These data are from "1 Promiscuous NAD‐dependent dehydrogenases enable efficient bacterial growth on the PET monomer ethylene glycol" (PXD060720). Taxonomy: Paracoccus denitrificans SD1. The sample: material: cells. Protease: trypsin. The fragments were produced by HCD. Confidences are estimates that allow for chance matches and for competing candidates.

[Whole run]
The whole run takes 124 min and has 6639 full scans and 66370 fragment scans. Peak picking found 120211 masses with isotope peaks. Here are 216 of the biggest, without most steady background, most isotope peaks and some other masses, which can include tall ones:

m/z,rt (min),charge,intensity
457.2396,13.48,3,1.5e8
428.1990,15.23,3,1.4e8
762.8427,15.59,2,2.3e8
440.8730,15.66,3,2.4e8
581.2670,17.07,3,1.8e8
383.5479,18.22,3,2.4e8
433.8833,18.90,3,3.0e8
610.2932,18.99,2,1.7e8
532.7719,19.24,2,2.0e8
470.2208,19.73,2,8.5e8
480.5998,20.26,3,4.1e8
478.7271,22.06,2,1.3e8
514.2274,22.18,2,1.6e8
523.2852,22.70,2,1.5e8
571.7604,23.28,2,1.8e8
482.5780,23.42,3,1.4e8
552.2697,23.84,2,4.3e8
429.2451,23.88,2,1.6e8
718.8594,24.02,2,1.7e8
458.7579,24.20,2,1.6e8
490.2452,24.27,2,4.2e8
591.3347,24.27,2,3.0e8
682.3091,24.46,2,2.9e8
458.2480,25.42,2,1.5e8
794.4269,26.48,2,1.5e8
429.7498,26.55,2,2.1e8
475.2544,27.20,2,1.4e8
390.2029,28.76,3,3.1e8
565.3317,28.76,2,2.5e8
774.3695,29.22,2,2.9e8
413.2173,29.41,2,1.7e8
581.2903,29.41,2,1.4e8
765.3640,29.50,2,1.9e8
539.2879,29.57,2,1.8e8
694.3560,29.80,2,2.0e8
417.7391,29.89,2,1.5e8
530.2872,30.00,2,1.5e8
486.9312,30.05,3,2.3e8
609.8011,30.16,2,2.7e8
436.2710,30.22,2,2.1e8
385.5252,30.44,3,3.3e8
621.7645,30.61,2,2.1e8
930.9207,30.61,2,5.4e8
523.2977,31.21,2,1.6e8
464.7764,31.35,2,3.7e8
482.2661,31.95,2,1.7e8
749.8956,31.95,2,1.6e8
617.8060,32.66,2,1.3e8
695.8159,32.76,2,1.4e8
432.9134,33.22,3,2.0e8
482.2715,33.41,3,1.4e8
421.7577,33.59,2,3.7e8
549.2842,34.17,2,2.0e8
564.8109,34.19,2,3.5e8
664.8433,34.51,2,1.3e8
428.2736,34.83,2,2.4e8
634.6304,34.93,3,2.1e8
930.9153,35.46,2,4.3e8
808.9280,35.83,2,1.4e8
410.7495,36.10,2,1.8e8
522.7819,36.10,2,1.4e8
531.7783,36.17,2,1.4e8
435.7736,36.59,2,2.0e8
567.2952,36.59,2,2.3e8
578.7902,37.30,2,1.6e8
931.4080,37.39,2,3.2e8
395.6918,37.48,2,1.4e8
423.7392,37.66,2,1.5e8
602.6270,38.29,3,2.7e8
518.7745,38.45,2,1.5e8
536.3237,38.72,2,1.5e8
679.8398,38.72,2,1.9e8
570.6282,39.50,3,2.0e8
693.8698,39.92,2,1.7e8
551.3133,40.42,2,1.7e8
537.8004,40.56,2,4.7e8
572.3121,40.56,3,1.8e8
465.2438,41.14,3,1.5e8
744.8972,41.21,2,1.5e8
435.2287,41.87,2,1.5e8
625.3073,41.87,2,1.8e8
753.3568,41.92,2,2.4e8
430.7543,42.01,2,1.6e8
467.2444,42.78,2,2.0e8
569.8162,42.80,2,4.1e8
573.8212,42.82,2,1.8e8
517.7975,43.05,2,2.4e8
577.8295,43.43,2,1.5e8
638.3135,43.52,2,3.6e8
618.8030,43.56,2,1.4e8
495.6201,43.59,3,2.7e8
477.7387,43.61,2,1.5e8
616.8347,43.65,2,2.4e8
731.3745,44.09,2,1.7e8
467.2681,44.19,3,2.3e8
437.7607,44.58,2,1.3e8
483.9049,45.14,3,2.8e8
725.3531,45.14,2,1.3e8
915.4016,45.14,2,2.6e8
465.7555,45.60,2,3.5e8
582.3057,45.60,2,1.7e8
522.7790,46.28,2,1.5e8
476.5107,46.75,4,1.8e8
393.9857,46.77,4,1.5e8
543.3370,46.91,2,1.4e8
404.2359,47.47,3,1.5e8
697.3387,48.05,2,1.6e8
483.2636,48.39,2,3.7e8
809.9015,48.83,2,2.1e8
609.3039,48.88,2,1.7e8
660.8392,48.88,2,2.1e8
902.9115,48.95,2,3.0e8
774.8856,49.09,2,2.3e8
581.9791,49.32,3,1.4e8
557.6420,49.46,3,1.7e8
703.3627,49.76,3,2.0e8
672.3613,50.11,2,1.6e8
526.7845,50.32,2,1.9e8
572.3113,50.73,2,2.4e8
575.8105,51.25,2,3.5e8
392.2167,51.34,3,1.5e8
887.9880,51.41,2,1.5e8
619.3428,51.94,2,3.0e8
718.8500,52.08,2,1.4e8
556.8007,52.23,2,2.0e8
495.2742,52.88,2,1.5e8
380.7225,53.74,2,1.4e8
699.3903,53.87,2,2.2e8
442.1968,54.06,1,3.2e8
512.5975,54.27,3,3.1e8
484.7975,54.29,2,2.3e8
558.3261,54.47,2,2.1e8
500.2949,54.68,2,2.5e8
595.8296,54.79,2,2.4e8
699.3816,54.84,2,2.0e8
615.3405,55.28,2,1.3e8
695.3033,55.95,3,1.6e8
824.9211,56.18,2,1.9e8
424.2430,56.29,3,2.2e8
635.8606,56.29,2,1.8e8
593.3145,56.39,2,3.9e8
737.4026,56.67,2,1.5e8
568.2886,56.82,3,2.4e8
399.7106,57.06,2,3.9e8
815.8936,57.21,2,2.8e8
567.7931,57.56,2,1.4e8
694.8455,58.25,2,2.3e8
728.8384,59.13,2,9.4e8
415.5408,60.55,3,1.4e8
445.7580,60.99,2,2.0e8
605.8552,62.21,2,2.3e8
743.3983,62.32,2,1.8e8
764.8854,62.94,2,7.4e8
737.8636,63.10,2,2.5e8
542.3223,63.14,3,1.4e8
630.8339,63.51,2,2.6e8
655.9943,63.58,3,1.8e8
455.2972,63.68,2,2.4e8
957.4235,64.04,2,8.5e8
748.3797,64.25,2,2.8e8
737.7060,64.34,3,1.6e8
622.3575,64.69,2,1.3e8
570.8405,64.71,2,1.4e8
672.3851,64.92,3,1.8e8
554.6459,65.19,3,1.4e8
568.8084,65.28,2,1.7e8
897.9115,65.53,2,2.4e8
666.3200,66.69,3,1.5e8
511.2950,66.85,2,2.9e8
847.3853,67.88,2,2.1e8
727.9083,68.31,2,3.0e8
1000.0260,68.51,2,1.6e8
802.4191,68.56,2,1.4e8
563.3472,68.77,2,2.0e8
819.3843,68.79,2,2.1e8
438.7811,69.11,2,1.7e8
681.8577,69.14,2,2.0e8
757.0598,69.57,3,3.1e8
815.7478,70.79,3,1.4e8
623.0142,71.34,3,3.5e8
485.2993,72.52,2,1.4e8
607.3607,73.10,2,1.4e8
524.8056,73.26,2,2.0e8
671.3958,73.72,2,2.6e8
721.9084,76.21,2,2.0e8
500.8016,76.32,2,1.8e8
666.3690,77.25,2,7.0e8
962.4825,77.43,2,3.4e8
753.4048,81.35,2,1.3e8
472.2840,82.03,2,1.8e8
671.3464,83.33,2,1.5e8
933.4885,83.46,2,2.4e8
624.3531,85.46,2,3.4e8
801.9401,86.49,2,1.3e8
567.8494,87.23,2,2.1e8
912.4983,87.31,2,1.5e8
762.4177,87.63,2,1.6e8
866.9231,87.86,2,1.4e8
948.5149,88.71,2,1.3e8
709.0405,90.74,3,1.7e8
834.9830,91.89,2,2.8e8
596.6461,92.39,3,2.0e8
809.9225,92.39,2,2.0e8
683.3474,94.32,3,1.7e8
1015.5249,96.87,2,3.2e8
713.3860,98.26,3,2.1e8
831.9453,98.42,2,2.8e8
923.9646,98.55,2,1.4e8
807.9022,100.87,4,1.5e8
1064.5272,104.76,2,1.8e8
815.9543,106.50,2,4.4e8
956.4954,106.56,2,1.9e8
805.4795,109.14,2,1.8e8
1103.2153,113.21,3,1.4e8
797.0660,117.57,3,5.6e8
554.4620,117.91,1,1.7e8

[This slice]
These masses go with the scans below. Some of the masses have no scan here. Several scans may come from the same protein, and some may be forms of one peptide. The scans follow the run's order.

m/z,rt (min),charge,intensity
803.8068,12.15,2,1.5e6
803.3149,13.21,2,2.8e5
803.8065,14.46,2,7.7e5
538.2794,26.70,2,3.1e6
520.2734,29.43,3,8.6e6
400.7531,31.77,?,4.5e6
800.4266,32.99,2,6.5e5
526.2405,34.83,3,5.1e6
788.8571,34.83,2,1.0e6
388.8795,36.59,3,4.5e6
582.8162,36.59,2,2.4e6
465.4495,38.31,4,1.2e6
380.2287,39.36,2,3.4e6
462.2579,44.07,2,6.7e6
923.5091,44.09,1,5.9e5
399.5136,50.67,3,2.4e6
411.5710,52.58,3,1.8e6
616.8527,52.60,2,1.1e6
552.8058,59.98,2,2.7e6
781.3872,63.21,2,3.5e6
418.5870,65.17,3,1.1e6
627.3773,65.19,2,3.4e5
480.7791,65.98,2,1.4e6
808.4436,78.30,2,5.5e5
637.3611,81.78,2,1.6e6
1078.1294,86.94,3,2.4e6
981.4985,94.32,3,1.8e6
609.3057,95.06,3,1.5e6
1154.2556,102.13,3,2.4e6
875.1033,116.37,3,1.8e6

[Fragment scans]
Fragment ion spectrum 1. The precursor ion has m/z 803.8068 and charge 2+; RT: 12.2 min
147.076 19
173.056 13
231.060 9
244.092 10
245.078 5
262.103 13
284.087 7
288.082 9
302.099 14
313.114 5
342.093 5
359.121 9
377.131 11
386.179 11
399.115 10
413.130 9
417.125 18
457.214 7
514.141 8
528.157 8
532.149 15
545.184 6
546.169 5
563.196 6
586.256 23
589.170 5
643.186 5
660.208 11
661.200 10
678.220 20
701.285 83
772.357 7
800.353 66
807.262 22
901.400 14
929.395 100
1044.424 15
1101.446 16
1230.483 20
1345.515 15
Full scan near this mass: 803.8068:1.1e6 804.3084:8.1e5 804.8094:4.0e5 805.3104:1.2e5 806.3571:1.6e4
Candidates:
  GRGDAEDVEN[Deamidated]GEDDGA 0.99
Source protein: Ribosomal RNA large subunit methyltransferase E (rlmE, A1B962)
Fragment assignments:
b9	929.395
b7	701.285
b8	800.353
b6	586.256
y8	807.262
y7	678.220
b12	1230.483
y2	147.076
N[Deamidated]GED internal	417.125
b11	1101.446
b10	1044.424
b13	1345.515
EN[Deamidated]G internal	302.099
a9	901.400
y3	262.103
GD internal	173.056
b4	386.179
y4	377.131
y7-H2O	660.208
y3-H2O	244.092
y7-NH3	661.200
DD internal	231.060
y4-H2O	359.121
DDG internal	288.082
EN[Deamidated]G-H2O internal	284.087
a8	772.357
b5	457.214
y6	563.196
y6-H2O	545.184
ED internal	245.078

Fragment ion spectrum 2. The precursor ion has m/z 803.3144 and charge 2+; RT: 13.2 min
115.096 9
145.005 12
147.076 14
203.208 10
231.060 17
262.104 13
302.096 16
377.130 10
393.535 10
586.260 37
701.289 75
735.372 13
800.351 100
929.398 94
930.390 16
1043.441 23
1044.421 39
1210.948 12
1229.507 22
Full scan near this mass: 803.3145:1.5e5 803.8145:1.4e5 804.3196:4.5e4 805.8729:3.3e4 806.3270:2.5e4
Compared with scan 1, the neutral mass is about 0.98 Da lighter. Shared peaks include scan 1's b6, b7, b8, b9, y2, y3 and y4. Shifted by that mass: that scan's b10 to 1043.441, b12 to 1229.507.
Candidates:
  GRGDAEDVENGEDDGA 0.99
Source protein: Ribosomal RNA large subunit methyltransferase E (rlmE, A1B962)
Fragment assignments:
b8	800.351
b9	929.398
b7	701.289
b6	586.260
b10	1043.441
b12	1229.507
DD internal	231.060
GED internal	302.096
y2	147.076
y3	262.104
y4	377.130

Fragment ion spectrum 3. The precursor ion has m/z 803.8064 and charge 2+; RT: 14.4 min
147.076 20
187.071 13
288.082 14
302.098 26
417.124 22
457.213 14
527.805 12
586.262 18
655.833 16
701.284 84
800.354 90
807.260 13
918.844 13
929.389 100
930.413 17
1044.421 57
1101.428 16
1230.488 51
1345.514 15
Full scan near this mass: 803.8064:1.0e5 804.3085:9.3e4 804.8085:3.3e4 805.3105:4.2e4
The same precursor as scan 1, but 2 min later. The peaks in common include scan 1's b8, b9, b10, b11, b12, b13, y2 and y8.
Candidates:
  GRGDAEDVEN[Deamidated]GEDDGA 0.99
Source protein: Ribosomal RNA large subunit methyltransferase E (rlmE, A1B962)
Fragment assignments:
b9	929.389
b8	800.354
b7	701.284
b10	1044.421
b12	1230.488
EN[Deamidated]G internal	302.098
N[Deamidated]GED internal	417.124
y2	147.076
b6	586.262
b11	1101.428
b13	1345.514
DDG internal	288.082
b5	457.213
DA internal	187.071
y8	807.260

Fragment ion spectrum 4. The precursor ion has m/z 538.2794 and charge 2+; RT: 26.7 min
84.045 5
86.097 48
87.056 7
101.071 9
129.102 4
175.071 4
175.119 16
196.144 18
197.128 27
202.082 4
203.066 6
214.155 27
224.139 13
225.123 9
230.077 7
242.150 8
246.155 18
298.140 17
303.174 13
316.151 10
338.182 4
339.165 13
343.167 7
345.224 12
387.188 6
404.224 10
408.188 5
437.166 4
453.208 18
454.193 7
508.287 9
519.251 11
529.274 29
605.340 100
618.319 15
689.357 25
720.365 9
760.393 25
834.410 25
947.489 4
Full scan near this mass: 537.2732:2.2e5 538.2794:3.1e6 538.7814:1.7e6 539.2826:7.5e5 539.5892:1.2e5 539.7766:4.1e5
Candidates:
  QLNDPYVAR 0.99
Source protein: Ribosomal RNA large subunit methyltransferase E (rlmE, A1B962)
Fragment assignments:
y5	605.340
imm. L/I	86.097
prec-H2O++	529.274
a2	214.155
y7	834.410
b4-H2O	453.208
y2	246.155
y1	175.119
b3-NH3	339.165
y5++	303.174
b2-H2O	224.139
y3	345.224
y6	720.365
y4	508.287
a1	101.071
b2-NH3	225.123
b2	242.150
b4-NH3	454.193
ND internal	230.077
imm. N	87.056
imm. Q-NH3	84.045
b3-H2O	338.182
ND-CO internal	202.082
y8	947.489
Likely also present: DSLAAVDAASR (2+, m/z 538.27): b2 203.066, b3 316.151, b4 387.188, y4 404.224, y5 519.251, y6 618.319, y7 689.357, y8 760.393

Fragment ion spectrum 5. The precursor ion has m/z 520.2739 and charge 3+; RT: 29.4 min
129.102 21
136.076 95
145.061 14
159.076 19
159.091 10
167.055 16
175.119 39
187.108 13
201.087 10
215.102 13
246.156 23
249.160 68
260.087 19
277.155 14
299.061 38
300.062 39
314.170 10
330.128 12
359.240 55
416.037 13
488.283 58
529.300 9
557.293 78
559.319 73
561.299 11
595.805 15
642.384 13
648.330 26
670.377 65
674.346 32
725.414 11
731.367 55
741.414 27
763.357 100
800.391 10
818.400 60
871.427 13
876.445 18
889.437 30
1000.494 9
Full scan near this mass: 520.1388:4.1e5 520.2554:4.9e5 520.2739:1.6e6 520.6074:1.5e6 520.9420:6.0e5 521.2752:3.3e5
Candidates: unassigned

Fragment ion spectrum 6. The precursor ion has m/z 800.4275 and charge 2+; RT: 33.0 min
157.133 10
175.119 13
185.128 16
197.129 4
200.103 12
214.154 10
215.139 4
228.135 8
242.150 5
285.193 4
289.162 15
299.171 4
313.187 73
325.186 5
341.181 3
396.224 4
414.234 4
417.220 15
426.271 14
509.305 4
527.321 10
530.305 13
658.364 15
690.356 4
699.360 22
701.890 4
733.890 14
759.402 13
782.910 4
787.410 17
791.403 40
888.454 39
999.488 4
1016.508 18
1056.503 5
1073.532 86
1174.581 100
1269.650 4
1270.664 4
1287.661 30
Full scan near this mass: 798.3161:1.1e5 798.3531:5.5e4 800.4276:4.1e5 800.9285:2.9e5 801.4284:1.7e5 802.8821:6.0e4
Candidates:
  LAQLTGQTEQLQNR 0.99
Source protein: Cell division coordinator CpoB (cpoB, A1AZV6)
Fragment assignments:
y10	1174.581
y9	1073.532
b3	313.187
y7	888.454
y11	1287.661
y12-H2O++	699.360
y8	1016.508
y6	787.410
b2	185.128
y5	658.364
y2	289.162
y3	417.220
b4	426.271
y1	175.119
y4	530.305
AQ internal	200.103
b5	527.321
a2	157.133
QL-CO internal	214.154
y9-NH3	1056.503
QL internal	242.150
y11-H2O iso1	1270.664
AQLT internal	414.234
LT-H2O internal	197.129
b5-H2O	509.305
y8-NH3	999.488
y11-H2O	1269.650
a3	285.193
LT internal	215.139

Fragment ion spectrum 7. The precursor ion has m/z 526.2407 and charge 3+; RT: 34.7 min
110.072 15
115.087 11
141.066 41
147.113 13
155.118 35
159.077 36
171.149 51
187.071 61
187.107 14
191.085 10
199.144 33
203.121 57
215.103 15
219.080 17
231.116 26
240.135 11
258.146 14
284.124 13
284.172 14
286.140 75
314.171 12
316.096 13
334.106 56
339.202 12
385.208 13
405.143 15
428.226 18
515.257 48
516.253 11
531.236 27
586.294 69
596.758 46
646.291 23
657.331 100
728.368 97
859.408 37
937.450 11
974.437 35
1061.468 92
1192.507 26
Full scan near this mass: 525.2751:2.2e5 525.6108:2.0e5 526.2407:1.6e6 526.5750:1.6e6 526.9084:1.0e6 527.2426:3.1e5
Candidates:
  ADVVMSDMAAASSGHK 0.99
Source protein: Ribosomal RNA large subunit methyltransferase E (rlmE, A1B962)
Fragment assignments:
y7	657.331
y8	728.368
y11	1061.468
b3	286.140
y6	586.294
b2	187.071
VM-CO internal	203.121
MSD internal	334.106
VV-CO internal	171.149
y5	515.257
y12++	596.758
y9	859.408
a2	159.077
y10	974.437
VV internal	199.144
y11++	531.236
y12	1192.507
VM internal	231.116
y13++	646.291
y4	428.226
MS internal	219.080
DV internal	215.103
imm. H	110.072
SDMA internal	405.143
DV-CO internal	187.107
a3	258.146
y2	284.172
y1	147.113
b4	385.208
MSD-H2O internal	316.096
DVV internal	314.171
b5	516.253
MS-CO internal	191.085

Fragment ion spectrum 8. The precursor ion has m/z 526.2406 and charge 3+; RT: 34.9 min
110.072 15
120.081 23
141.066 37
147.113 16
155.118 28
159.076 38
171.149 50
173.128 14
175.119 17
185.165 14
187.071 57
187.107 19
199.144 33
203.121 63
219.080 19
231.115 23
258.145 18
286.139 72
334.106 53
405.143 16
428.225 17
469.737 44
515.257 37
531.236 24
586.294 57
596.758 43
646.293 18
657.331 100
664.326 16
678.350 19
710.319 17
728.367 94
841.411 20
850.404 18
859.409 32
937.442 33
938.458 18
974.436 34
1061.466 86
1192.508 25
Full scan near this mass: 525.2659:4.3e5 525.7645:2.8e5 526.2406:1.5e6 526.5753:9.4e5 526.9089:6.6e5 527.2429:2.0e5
The same precursor as scan 7 and at about the same time. Recurring here: scan 7's y8, y9, y10, y11, y11++, y12, y12++ and y13++.
Candidates:
  ADVVMSDMAAASSGHK 0.99
Source protein: Ribosomal RNA large subunit methyltransferase E (rlmE, A1B962)
Fragment assignments:
y7	657.331
y8	728.367
y11	1061.466
b3	286.139
VM-CO internal	203.121
b2	187.071
y6	586.294
MSD internal	334.106
VV-CO internal	171.149
y12++	596.758
a2	159.076
y5	515.257
y10	974.436
VV internal	199.144
y9	859.409
y12	1192.508
y11++	531.236
VM internal	231.115
MS internal	219.080
y13++	646.293
a3	258.145
y4	428.225
y1	147.113
SDMA internal	405.143
imm. H	110.072

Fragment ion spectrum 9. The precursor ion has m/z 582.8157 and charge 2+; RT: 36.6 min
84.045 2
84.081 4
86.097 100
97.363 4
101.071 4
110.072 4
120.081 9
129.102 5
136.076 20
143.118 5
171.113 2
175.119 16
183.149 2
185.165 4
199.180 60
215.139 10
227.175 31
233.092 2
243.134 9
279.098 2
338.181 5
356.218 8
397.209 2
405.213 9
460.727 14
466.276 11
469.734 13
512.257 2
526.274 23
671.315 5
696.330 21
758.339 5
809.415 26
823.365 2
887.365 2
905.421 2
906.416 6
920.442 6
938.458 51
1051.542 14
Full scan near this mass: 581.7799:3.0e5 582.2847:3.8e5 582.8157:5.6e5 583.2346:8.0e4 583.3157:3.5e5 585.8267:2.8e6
Candidates:
  ILELDDKYR 0.99
Source protein: Ribosomal RNA large subunit methyltransferase E (rlmE, A1B962)
Fragment assignments:
imm. L/I	86.097
a2	199.180
y7	938.458
b2	227.175
y6	809.415
y8++	526.274
y5	696.330
imm. Y	136.076
y1	175.119
y8	1051.542
y7-H2O++	460.727
y7++	469.734
y3	466.276
LE-CO internal	215.139
LE internal	243.134
y6++	405.213
b3	356.218
y7-H2O	920.442
y2	338.181
imm. K-NH3	84.081
imm. E-H2O	84.045

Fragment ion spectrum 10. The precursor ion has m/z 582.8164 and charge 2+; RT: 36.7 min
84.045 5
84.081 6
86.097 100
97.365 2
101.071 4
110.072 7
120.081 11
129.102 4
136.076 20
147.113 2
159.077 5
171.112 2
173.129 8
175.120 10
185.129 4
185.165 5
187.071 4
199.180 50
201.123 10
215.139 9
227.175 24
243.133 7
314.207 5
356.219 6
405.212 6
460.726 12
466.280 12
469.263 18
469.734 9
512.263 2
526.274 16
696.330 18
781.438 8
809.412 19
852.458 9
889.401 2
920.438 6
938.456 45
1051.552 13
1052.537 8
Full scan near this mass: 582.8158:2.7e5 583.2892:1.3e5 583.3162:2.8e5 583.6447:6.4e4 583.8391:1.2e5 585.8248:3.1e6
The same precursor as scan 9 and at about the same time. The peaks in common include that scan's y3, y5, y6, y6++, y7, y7++, y8 and y8++.
Candidates:
  ILELDDKYR 0.99
Source protein: Ribosomal RNA large subunit methyltransferase E (rlmE, A1B962)
Fragment assignments:
imm. L/I	86.097
a2	199.180
y7	938.456
b2	227.175
imm. Y	136.076
y6	809.412
y5	696.330
y8++	526.274
y8	1051.552
y7-H2O++	460.726
y3	466.280
y1	175.120
LE-CO internal	215.139
y7++	469.734
LE internal	243.133
b3	356.219
y6++	405.212
y7-H2O	920.438
imm. K-NH3	84.081
imm. E-H2O	84.045

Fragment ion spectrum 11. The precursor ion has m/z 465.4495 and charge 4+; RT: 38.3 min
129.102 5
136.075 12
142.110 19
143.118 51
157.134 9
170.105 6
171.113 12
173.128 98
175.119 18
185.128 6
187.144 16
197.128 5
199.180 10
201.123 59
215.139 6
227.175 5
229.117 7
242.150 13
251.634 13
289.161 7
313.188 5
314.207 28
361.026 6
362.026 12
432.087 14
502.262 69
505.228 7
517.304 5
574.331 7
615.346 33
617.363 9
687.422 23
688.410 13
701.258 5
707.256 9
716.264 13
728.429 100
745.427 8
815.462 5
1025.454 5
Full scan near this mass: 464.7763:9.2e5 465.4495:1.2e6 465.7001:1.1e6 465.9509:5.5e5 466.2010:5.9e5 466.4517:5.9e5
Candidates: not identified

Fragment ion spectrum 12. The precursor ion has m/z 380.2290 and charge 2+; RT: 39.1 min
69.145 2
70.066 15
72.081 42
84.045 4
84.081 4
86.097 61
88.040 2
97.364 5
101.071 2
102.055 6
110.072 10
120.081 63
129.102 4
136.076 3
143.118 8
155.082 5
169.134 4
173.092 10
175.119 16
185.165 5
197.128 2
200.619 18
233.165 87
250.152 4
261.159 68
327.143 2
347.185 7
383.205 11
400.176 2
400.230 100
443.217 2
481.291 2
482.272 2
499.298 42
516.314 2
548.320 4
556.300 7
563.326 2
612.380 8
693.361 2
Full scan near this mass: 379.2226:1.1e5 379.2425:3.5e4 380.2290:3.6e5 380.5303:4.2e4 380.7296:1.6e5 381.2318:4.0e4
Candidates:
  FLVPGAR 0.99
Source protein: Ribosomal RNA large subunit methyltransferase E (rlmE, A1B962)
Fragment assignments:
y4	400.230
a2	233.165
b2	261.159
imm. F	120.081
imm. L/I	86.097
imm. V	72.081
y5	499.298
y4++	200.619
y1	175.119
imm. P	70.066
y4-NH3	383.205
y6	612.380
PG internal	155.082
y5++	250.152
VP-CO internal	169.134
VP internal	197.128
y5-NH3	482.272

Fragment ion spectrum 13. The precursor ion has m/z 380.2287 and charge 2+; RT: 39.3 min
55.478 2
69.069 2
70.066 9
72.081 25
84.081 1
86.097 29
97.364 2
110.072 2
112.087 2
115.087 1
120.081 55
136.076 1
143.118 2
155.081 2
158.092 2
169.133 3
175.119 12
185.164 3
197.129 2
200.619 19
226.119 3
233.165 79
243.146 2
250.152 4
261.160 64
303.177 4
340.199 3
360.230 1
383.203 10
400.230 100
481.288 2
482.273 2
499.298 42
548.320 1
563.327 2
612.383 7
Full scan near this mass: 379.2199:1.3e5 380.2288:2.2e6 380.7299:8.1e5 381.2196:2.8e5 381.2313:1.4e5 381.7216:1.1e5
The same precursor as scan 12 and at about the same time. Shared peaks include that scan's b2, y1, y4, y4++, y5, y5++ and y6.
Candidates:
  FLVPGAR 0.99
Source protein: Ribosomal RNA large subunit methyltransferase E (rlmE, A1B962)
Fragment assignments:
y4	400.230
a2	233.165
b2	261.160
imm. F	120.081
y5	499.298
imm. L/I	86.097
imm. V	72.081
y4++	200.619
y1	175.119
y4-NH3	383.203
imm. P	70.066
y6	612.383
y3	303.177
y5++	250.152
PGA internal	226.119
VP-CO internal	169.133
b2-H2O	243.146
VP internal	197.129
y5-NH3	482.273
imm. R-NH3	112.087
PG internal	155.081
y1-NH3	158.092
b3	360.230

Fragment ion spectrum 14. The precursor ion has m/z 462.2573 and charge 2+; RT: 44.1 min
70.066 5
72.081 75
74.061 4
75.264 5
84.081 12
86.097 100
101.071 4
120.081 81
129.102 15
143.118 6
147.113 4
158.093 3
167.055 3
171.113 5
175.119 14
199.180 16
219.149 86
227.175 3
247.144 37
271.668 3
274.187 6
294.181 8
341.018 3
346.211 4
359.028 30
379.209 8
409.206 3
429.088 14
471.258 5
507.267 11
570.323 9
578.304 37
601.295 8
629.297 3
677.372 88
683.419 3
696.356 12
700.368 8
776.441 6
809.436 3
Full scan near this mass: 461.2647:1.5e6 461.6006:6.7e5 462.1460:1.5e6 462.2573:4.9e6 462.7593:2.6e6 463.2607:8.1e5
Candidates:
  FVVAQGFR 0.99
Source protein: Ribosomal RNA large subunit methyltransferase E (rlmE, A1B962)
Fragment assignments:
y6	677.372
a2	219.149
imm. F	120.081
imm. V	72.081
b2	247.144
y5	578.304
y1	175.119
y4	507.267
y3	379.209
y7	776.441
VA-CO internal	143.118
VA internal	171.113
b3	346.211
imm. Q	101.071
y1-NH3	158.093

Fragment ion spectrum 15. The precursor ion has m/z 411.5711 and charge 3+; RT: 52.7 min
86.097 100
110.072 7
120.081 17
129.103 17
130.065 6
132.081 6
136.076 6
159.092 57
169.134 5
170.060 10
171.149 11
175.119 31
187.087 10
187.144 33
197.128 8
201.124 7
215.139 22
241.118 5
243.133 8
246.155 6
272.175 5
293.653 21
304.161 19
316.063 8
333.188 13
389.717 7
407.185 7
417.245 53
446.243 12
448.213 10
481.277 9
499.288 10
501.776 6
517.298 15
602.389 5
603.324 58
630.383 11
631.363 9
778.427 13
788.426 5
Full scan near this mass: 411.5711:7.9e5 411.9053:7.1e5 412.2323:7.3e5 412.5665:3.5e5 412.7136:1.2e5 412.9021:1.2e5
Candidates:
  KLSSTLWLER 0.99
Source protein: Ribosomal RNA large subunit methyltransferase E (rlmE, A1B962)
Fragment assignments:
imm. L/I	86.097
y4	603.324
imm. W	159.092
y3	417.245
TL-CO internal	187.144
y1	175.119
TL internal	215.139
y4-NH3++	293.653
y2	304.161
b5	517.298
b6	630.383
b5-H2O	499.288
LE internal	243.133
TL-H2O internal	197.128
LS internal	201.124
a6	602.389

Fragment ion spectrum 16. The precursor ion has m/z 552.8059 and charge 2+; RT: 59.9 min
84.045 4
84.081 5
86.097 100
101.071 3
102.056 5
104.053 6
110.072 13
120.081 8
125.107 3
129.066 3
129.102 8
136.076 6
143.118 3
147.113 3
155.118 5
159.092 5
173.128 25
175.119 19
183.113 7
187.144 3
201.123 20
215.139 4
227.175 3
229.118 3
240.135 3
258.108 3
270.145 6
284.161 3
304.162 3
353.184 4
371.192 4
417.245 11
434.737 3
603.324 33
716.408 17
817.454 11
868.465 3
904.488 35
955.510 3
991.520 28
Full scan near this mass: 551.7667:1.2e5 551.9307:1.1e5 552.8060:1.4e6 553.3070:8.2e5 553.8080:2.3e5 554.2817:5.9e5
Relative to scan 15, the neutral mass is about 128.09 Da lighter. Shared peaks include that scan's y1, y2, y3 and y4.
Candidates:
  LSSTLWLER 0.99
Source protein: Ribosomal RNA large subunit methyltransferase E (rlmE, A1B962)
Fragment assignments:
imm. L/I	86.097
y7	904.488
y4	603.324
y8	991.520
a2	173.128
b2	201.123
y1	175.119
y5	716.408
y6	817.454
y3	417.245
b2-H2O	183.113
b3-H2O	270.145
imm. E	102.056
imm. W	159.092
b4-H2O	371.192
TL internal	215.139
imm. E-H2O	84.045
y2	304.162
TL-CO internal	187.144

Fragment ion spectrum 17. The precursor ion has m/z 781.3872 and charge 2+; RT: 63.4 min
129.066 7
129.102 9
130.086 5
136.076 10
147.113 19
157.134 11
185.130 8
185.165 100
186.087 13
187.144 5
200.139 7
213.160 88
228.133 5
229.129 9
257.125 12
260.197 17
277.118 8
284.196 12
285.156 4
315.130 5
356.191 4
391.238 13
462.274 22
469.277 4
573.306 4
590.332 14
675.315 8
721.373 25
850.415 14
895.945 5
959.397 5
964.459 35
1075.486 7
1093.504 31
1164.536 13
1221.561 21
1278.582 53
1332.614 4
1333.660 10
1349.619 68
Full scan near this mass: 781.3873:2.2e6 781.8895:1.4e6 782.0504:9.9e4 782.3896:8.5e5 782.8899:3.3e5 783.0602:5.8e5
Candidates:
  VLAGGAENEMQAMLK 0.99
Source protein: Ribosomal RNA large subunit methyltransferase E (rlmE, A1B962)
Fragment assignments:
a2	185.165
b2	213.160
y13	1349.619
y12	1278.582
y8	964.459
y9	1093.504
y6	721.373
y4	462.274
y11	1221.561
y1	147.113
y2	260.197
y5	590.332
y7	850.415
y3	391.238
AGG internal	186.087
y10	1164.536
b3	284.196
AGGA internal	257.125
LA-CO internal	157.134
y1-H2O	129.102
y13++	675.315
LA internal	185.130
y9-H2O	1075.486
AG internal	129.066
AEN internal	315.130
y1-NH3	130.086
b6	469.277
y5-NH3	573.306

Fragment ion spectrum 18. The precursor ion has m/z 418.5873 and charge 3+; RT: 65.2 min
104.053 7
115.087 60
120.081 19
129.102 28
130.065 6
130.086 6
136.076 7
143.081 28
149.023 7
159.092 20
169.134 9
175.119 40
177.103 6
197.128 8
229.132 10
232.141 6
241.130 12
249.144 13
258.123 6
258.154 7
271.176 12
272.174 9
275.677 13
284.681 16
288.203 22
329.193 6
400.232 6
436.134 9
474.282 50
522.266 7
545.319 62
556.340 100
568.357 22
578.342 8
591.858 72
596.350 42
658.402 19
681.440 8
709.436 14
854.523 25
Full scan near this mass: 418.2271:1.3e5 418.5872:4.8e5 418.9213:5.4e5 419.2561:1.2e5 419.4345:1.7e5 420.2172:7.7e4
Candidates:
  AATRPVLAWLR 0.99
Source protein: Transcriptional regulator, AraC family with amidase-like domain (Pden_3933, A1B905)
Fragment assignments:
y9++	556.340
y10++	591.858
y4	545.319
a2	115.087
y3	474.282
b6	596.350
y1	175.119
b2	143.081
y7	854.523
y2	288.203
a6	568.357
imm. W	159.092
y5	658.402
b7	709.436
b5++	249.144
y2-NH3	271.176
y3-NH3++	229.132
PV-CO internal	169.134
b6-H2O	578.342
a7	681.440
PV internal	197.128
TR internal	258.154
b4	400.232
AW internal	258.123
ATR internal	329.193

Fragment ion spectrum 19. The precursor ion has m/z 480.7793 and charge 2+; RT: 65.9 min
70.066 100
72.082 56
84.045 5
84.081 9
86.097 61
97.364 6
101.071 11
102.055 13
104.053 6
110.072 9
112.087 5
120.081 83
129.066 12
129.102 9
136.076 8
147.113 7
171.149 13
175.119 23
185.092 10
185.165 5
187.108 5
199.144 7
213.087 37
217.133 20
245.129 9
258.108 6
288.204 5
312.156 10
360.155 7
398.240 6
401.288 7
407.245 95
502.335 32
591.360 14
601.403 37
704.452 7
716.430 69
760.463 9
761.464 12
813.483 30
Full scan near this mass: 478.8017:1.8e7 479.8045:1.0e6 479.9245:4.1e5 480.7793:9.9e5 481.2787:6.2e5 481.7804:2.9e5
Candidates:
  FPDVTLIR 0.99
Source protein: Transcriptional regulator, AraC family with amidase-like domain (Pden_3933, A1B905)
Fragment assignments:
imm. P	70.066
y7++	407.245
imm. F	120.081
y6	716.430
imm. L/I	86.097
imm. V	72.082
PD internal	213.087
y5	601.403
y4	502.335
y7	813.483
y1	175.119
a2	217.133
PD-CO internal	185.092
PDV internal	312.156
b2	245.129
b3	360.155
y3	401.288
y7-H2O++	398.240
y2	288.204
imm. R-NH3	112.087

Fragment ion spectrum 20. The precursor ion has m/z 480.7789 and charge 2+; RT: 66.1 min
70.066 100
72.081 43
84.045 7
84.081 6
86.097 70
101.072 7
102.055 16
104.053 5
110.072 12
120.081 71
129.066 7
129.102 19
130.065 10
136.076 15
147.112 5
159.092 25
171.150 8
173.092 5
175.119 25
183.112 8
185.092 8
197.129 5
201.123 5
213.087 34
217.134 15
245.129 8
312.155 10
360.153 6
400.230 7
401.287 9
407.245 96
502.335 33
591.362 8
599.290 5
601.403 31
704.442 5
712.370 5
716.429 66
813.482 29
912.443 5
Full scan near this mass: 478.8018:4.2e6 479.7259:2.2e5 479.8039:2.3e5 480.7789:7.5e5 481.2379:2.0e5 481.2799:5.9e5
The same precursor as scan 19 and at about the same time. Shared peaks include that scan's b3, y1, y3, y4, y5, y6, y7 and y7++.
Candidates:
  FPDVTLIR 0.99
Source protein: Transcriptional regulator, AraC family with amidase-like domain (Pden_3933, A1B905)
Fragment assignments:
imm. P	70.066
y7++	407.245
imm. F	120.081
imm. L/I	86.097
y6	716.429
imm. V	72.081
PD internal	213.087
y4	502.335
y5	601.403
y7	813.482
y1	175.119
a2	217.134
PDV internal	312.155
y3	401.287
b2	245.129
VT-H2O internal	183.112
PD-CO internal	185.092
b3	360.153
VT internal	201.123

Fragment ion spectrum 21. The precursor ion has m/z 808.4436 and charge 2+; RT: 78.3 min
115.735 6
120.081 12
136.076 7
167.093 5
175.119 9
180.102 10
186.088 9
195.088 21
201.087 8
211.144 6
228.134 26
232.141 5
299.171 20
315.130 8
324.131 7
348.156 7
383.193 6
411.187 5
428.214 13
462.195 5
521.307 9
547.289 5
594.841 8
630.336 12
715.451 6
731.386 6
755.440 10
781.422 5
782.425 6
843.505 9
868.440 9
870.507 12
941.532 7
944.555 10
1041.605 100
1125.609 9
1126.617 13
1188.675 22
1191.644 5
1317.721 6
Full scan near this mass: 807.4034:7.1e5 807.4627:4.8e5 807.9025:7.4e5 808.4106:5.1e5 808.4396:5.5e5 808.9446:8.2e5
Candidates:
  LNAEFPTGASVALLGR 0.99
Source protein: ABC transporter related protein (Pden_5037, A1BC53)
Fragment assignments:
y11	1041.605
b2	228.134
y12	1188.675
b3	299.171
b4	428.214
imm. F	120.081
y10	944.555
y1	175.119
y9	843.505
y11++	521.307
NA internal	186.088
AE internal	201.087
y12++	594.841
NAE internal	315.130
AEF internal	348.156
y13	1317.721
y7	715.451
NAEF internal	462.195
y2	232.141
b4-NH3	411.187
Likely also present: GHEGSPLVIGDVMYVHTPFPNR (3+, m/z 808.07): b2 195.088, b3 324.131, y5 630.336, y6 731.386, y7 868.440

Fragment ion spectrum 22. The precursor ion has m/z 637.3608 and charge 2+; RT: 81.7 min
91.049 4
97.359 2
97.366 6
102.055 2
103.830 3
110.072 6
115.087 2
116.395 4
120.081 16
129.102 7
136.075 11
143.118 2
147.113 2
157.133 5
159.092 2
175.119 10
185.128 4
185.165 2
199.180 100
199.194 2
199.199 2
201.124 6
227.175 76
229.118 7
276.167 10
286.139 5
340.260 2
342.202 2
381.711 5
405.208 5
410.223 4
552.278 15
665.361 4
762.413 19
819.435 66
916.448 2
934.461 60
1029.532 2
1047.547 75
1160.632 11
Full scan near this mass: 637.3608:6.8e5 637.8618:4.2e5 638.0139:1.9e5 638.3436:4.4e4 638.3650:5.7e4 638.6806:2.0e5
Candidates:
  ILLDGPLFETR 0.99
Source protein: Transcriptional regulator, AraC family with amidase-like domain (Pden_3933, A1B905)
Fragment assignments:
a2	199.180
b2	227.175
y9	1047.547
y7	819.435
y8	934.461
y6	762.413
imm. F	120.081
y4	552.278
y10	1160.632
y2	276.167
y1	175.119
LD internal	229.118
LD-CO internal	201.124
LDG internal	286.139
y3	405.208
y6++	381.711
y5	665.361
y7++	410.223
y8-H2O	916.448
LLD internal	342.202
y9-H2O	1029.532
b3	340.260
imm. E	102.055

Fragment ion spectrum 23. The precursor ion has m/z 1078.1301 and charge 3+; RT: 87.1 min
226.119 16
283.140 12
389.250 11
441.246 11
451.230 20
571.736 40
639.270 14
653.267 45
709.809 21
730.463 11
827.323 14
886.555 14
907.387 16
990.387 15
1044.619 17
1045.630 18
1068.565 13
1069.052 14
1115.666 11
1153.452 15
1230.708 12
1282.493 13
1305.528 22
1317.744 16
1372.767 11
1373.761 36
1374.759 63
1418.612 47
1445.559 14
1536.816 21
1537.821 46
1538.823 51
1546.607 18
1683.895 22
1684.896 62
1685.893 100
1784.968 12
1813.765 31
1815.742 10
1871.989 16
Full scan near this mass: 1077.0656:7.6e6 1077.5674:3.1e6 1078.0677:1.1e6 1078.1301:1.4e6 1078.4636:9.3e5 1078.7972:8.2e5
Candidates: unidentified

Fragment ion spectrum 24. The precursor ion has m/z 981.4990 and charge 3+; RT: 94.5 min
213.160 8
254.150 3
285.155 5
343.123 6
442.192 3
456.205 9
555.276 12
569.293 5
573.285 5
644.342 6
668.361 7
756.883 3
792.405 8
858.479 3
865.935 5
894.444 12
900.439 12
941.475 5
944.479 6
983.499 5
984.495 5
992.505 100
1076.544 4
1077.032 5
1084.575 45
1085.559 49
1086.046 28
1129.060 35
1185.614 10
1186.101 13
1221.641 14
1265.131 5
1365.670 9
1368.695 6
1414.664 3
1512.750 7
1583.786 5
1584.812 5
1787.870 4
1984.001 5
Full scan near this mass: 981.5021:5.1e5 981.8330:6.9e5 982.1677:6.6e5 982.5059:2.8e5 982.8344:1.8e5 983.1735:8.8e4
Candidates:
  VLSDGTISWPVGFAGSFHPELTGAQNVR 0.99
Source protein: ABC transporter related protein (Pden_5037, A1BC53)
Fragment assignments:
y19++	992.505
y20++	1085.559
y10	1084.575
y21++	1129.060
y11	1221.641
y17++	894.444
b6-H2O	555.276
y22++	1185.614
y26++	1365.670
y15++	792.405
b2	213.160
b7-H2O	668.361
y14	1512.750
y6	644.342
y12	1368.695
b6	573.285
y19	1984.001
y20-NH3++	1077.032
y16++	865.935
y15	1583.786
b9-H2O	941.475
PELTGA internal	569.293
y19-H2O++	983.499
y17	1787.870
y20-H2O++	1076.544
y8	858.479
y14++	756.883
PVG internal	254.150

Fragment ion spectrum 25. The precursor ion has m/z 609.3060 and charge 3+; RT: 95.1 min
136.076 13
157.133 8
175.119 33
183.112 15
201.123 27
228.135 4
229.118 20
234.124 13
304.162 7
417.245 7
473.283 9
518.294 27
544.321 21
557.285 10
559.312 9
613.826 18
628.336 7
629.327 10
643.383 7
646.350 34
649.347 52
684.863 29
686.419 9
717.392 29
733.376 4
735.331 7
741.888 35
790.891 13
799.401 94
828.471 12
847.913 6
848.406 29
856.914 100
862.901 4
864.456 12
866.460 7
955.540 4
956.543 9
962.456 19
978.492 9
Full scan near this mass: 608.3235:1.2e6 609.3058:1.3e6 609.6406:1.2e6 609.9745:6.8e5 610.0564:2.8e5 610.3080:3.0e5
Candidates: no reliable match

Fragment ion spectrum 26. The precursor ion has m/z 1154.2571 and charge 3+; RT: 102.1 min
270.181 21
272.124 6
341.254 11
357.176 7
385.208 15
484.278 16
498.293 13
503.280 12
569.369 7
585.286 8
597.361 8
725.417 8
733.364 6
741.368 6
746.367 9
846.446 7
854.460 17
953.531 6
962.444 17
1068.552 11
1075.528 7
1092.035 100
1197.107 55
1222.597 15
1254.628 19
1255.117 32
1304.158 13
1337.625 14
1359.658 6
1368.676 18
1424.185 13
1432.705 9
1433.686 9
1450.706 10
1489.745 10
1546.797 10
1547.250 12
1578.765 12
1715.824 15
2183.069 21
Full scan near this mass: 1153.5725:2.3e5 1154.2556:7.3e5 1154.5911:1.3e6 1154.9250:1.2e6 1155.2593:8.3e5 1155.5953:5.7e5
Candidates:
  VLGVDLQEVDPIPGAEIHQLDFLSEGADEQVK 0.99
Source protein: Ribosomal RNA large subunit methyltransferase E (rlmE, A1B962)
Fragment assignments:
y20++	1092.035
y22++	1197.107
y20	2183.069
b3	270.181
y23++	1254.628
y25++	1368.676
b8	854.460
y9	962.444
b5	484.278
y11	1222.597
y15	1715.824
LGVD internal	385.208
y12	1337.625
y26-NH3++	1424.185
y24++	1304.158
y4	503.280
y14	1578.765
b10	1068.552
y13	1450.706
y7	746.367
y26++	1432.705
y13-NH3	1433.686
b7	725.417
b6	597.361
y10	1075.528
DLQ internal	357.176
a6	569.369
b9	953.531
GVD internal	272.124
y25-H2O++	1359.658

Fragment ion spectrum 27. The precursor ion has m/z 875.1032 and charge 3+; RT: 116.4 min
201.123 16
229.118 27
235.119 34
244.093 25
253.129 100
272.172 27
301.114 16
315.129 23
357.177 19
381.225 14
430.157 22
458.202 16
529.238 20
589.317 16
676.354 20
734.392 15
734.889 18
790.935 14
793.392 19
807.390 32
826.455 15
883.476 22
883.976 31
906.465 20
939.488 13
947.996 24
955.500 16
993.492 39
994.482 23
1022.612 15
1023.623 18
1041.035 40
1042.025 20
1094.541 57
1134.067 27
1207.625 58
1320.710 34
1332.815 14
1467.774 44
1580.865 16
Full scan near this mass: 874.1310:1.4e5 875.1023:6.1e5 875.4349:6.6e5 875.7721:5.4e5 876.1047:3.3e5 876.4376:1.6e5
Candidates: no reliable match

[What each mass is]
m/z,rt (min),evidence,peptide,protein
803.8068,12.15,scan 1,GRGDAEDVEN[Deamidated]GEDDGA,rlmE
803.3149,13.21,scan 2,GRGDAEDVENGEDDGA,rlmE
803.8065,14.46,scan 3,GRGDAEDVEN[Deamidated]GEDDGA,rlmE
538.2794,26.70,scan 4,QLNDPYVAR,rlmE
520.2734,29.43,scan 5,no label,-
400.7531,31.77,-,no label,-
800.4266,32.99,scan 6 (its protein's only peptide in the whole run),LAQLTGQTEQLQNR,cpoB (rests on one peptide)
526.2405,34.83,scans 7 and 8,ADVVMSDMAAASSGHK,rlmE
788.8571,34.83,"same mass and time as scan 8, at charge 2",ADVVMSDMAAASSGHK,rlmE
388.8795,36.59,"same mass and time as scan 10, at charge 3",ILELDDKYR,rlmE
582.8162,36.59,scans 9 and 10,ILELDDKYR,rlmE
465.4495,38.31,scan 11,no label,-
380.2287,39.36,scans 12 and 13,FLVPGAR,rlmE
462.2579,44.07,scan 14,FVVAQGFR,rlmE
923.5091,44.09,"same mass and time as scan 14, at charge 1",FVVAQGFR,rlmE
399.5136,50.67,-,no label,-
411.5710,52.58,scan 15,KLSSTLWLER,rlmE
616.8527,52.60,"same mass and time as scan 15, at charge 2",KLSSTLWLER,rlmE
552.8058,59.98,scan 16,LSSTLWLER,rlmE
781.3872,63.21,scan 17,VLAGGAENEMQAMLK,rlmE
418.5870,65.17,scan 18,AATRPVLAWLR,"Transcriptional regulator, AraC family with amidase-like domain (A1B905)"
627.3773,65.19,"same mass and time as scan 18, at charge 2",AATRPVLAWLR,"Transcriptional regulator, AraC family with amidase-like domain (A1B905)"
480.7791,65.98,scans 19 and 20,FPDVTLIR,"Transcriptional regulator, AraC family with amidase-like domain (A1B905)"
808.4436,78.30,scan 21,LNAEFPTGASVALLGR,ABC transporter related protein (A1BC53)
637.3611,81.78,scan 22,ILLDGPLFETR,"Transcriptional regulator, AraC family with amidase-like domain (A1B905)"
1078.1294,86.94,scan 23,no label,-
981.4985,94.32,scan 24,VLSDGTISWPVGFAGSFHPELTGAQNVR,ABC transporter related protein (A1BC53)
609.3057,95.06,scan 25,no label,-
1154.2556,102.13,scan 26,VLGVDLQEVDPIPGAEIHQLDFLSEGADEQVK,rlmE
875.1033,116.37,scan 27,no label,-

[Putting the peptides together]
- Scans 1, 2, 3, 4, 7, 8, 9, 10, 12, 13, 14, 15, 16, 17 and 26: 10 peptides of Ribosomal RNA large subunit methyltransferase E (rlmE, A1B962). These scans cover residues 32-50, 64-79, 112-143, 150-165, 197-211 and 233-256 of its 256 residues.
- Scans 18, 19, 20 and 22: 3 peptides of Transcriptional regulator, AraC family with amidase-like domain (Pden_3933, A1B905). These scans cover residues 78-88, 104-114 and 158-165 of its 337 residues.
- Scans 21 and 24: 2 peptides of ABC transporter related protein (Pden_5037, A1BC53). These scans cover residues 24-39 and 62-89 of its 225 residues.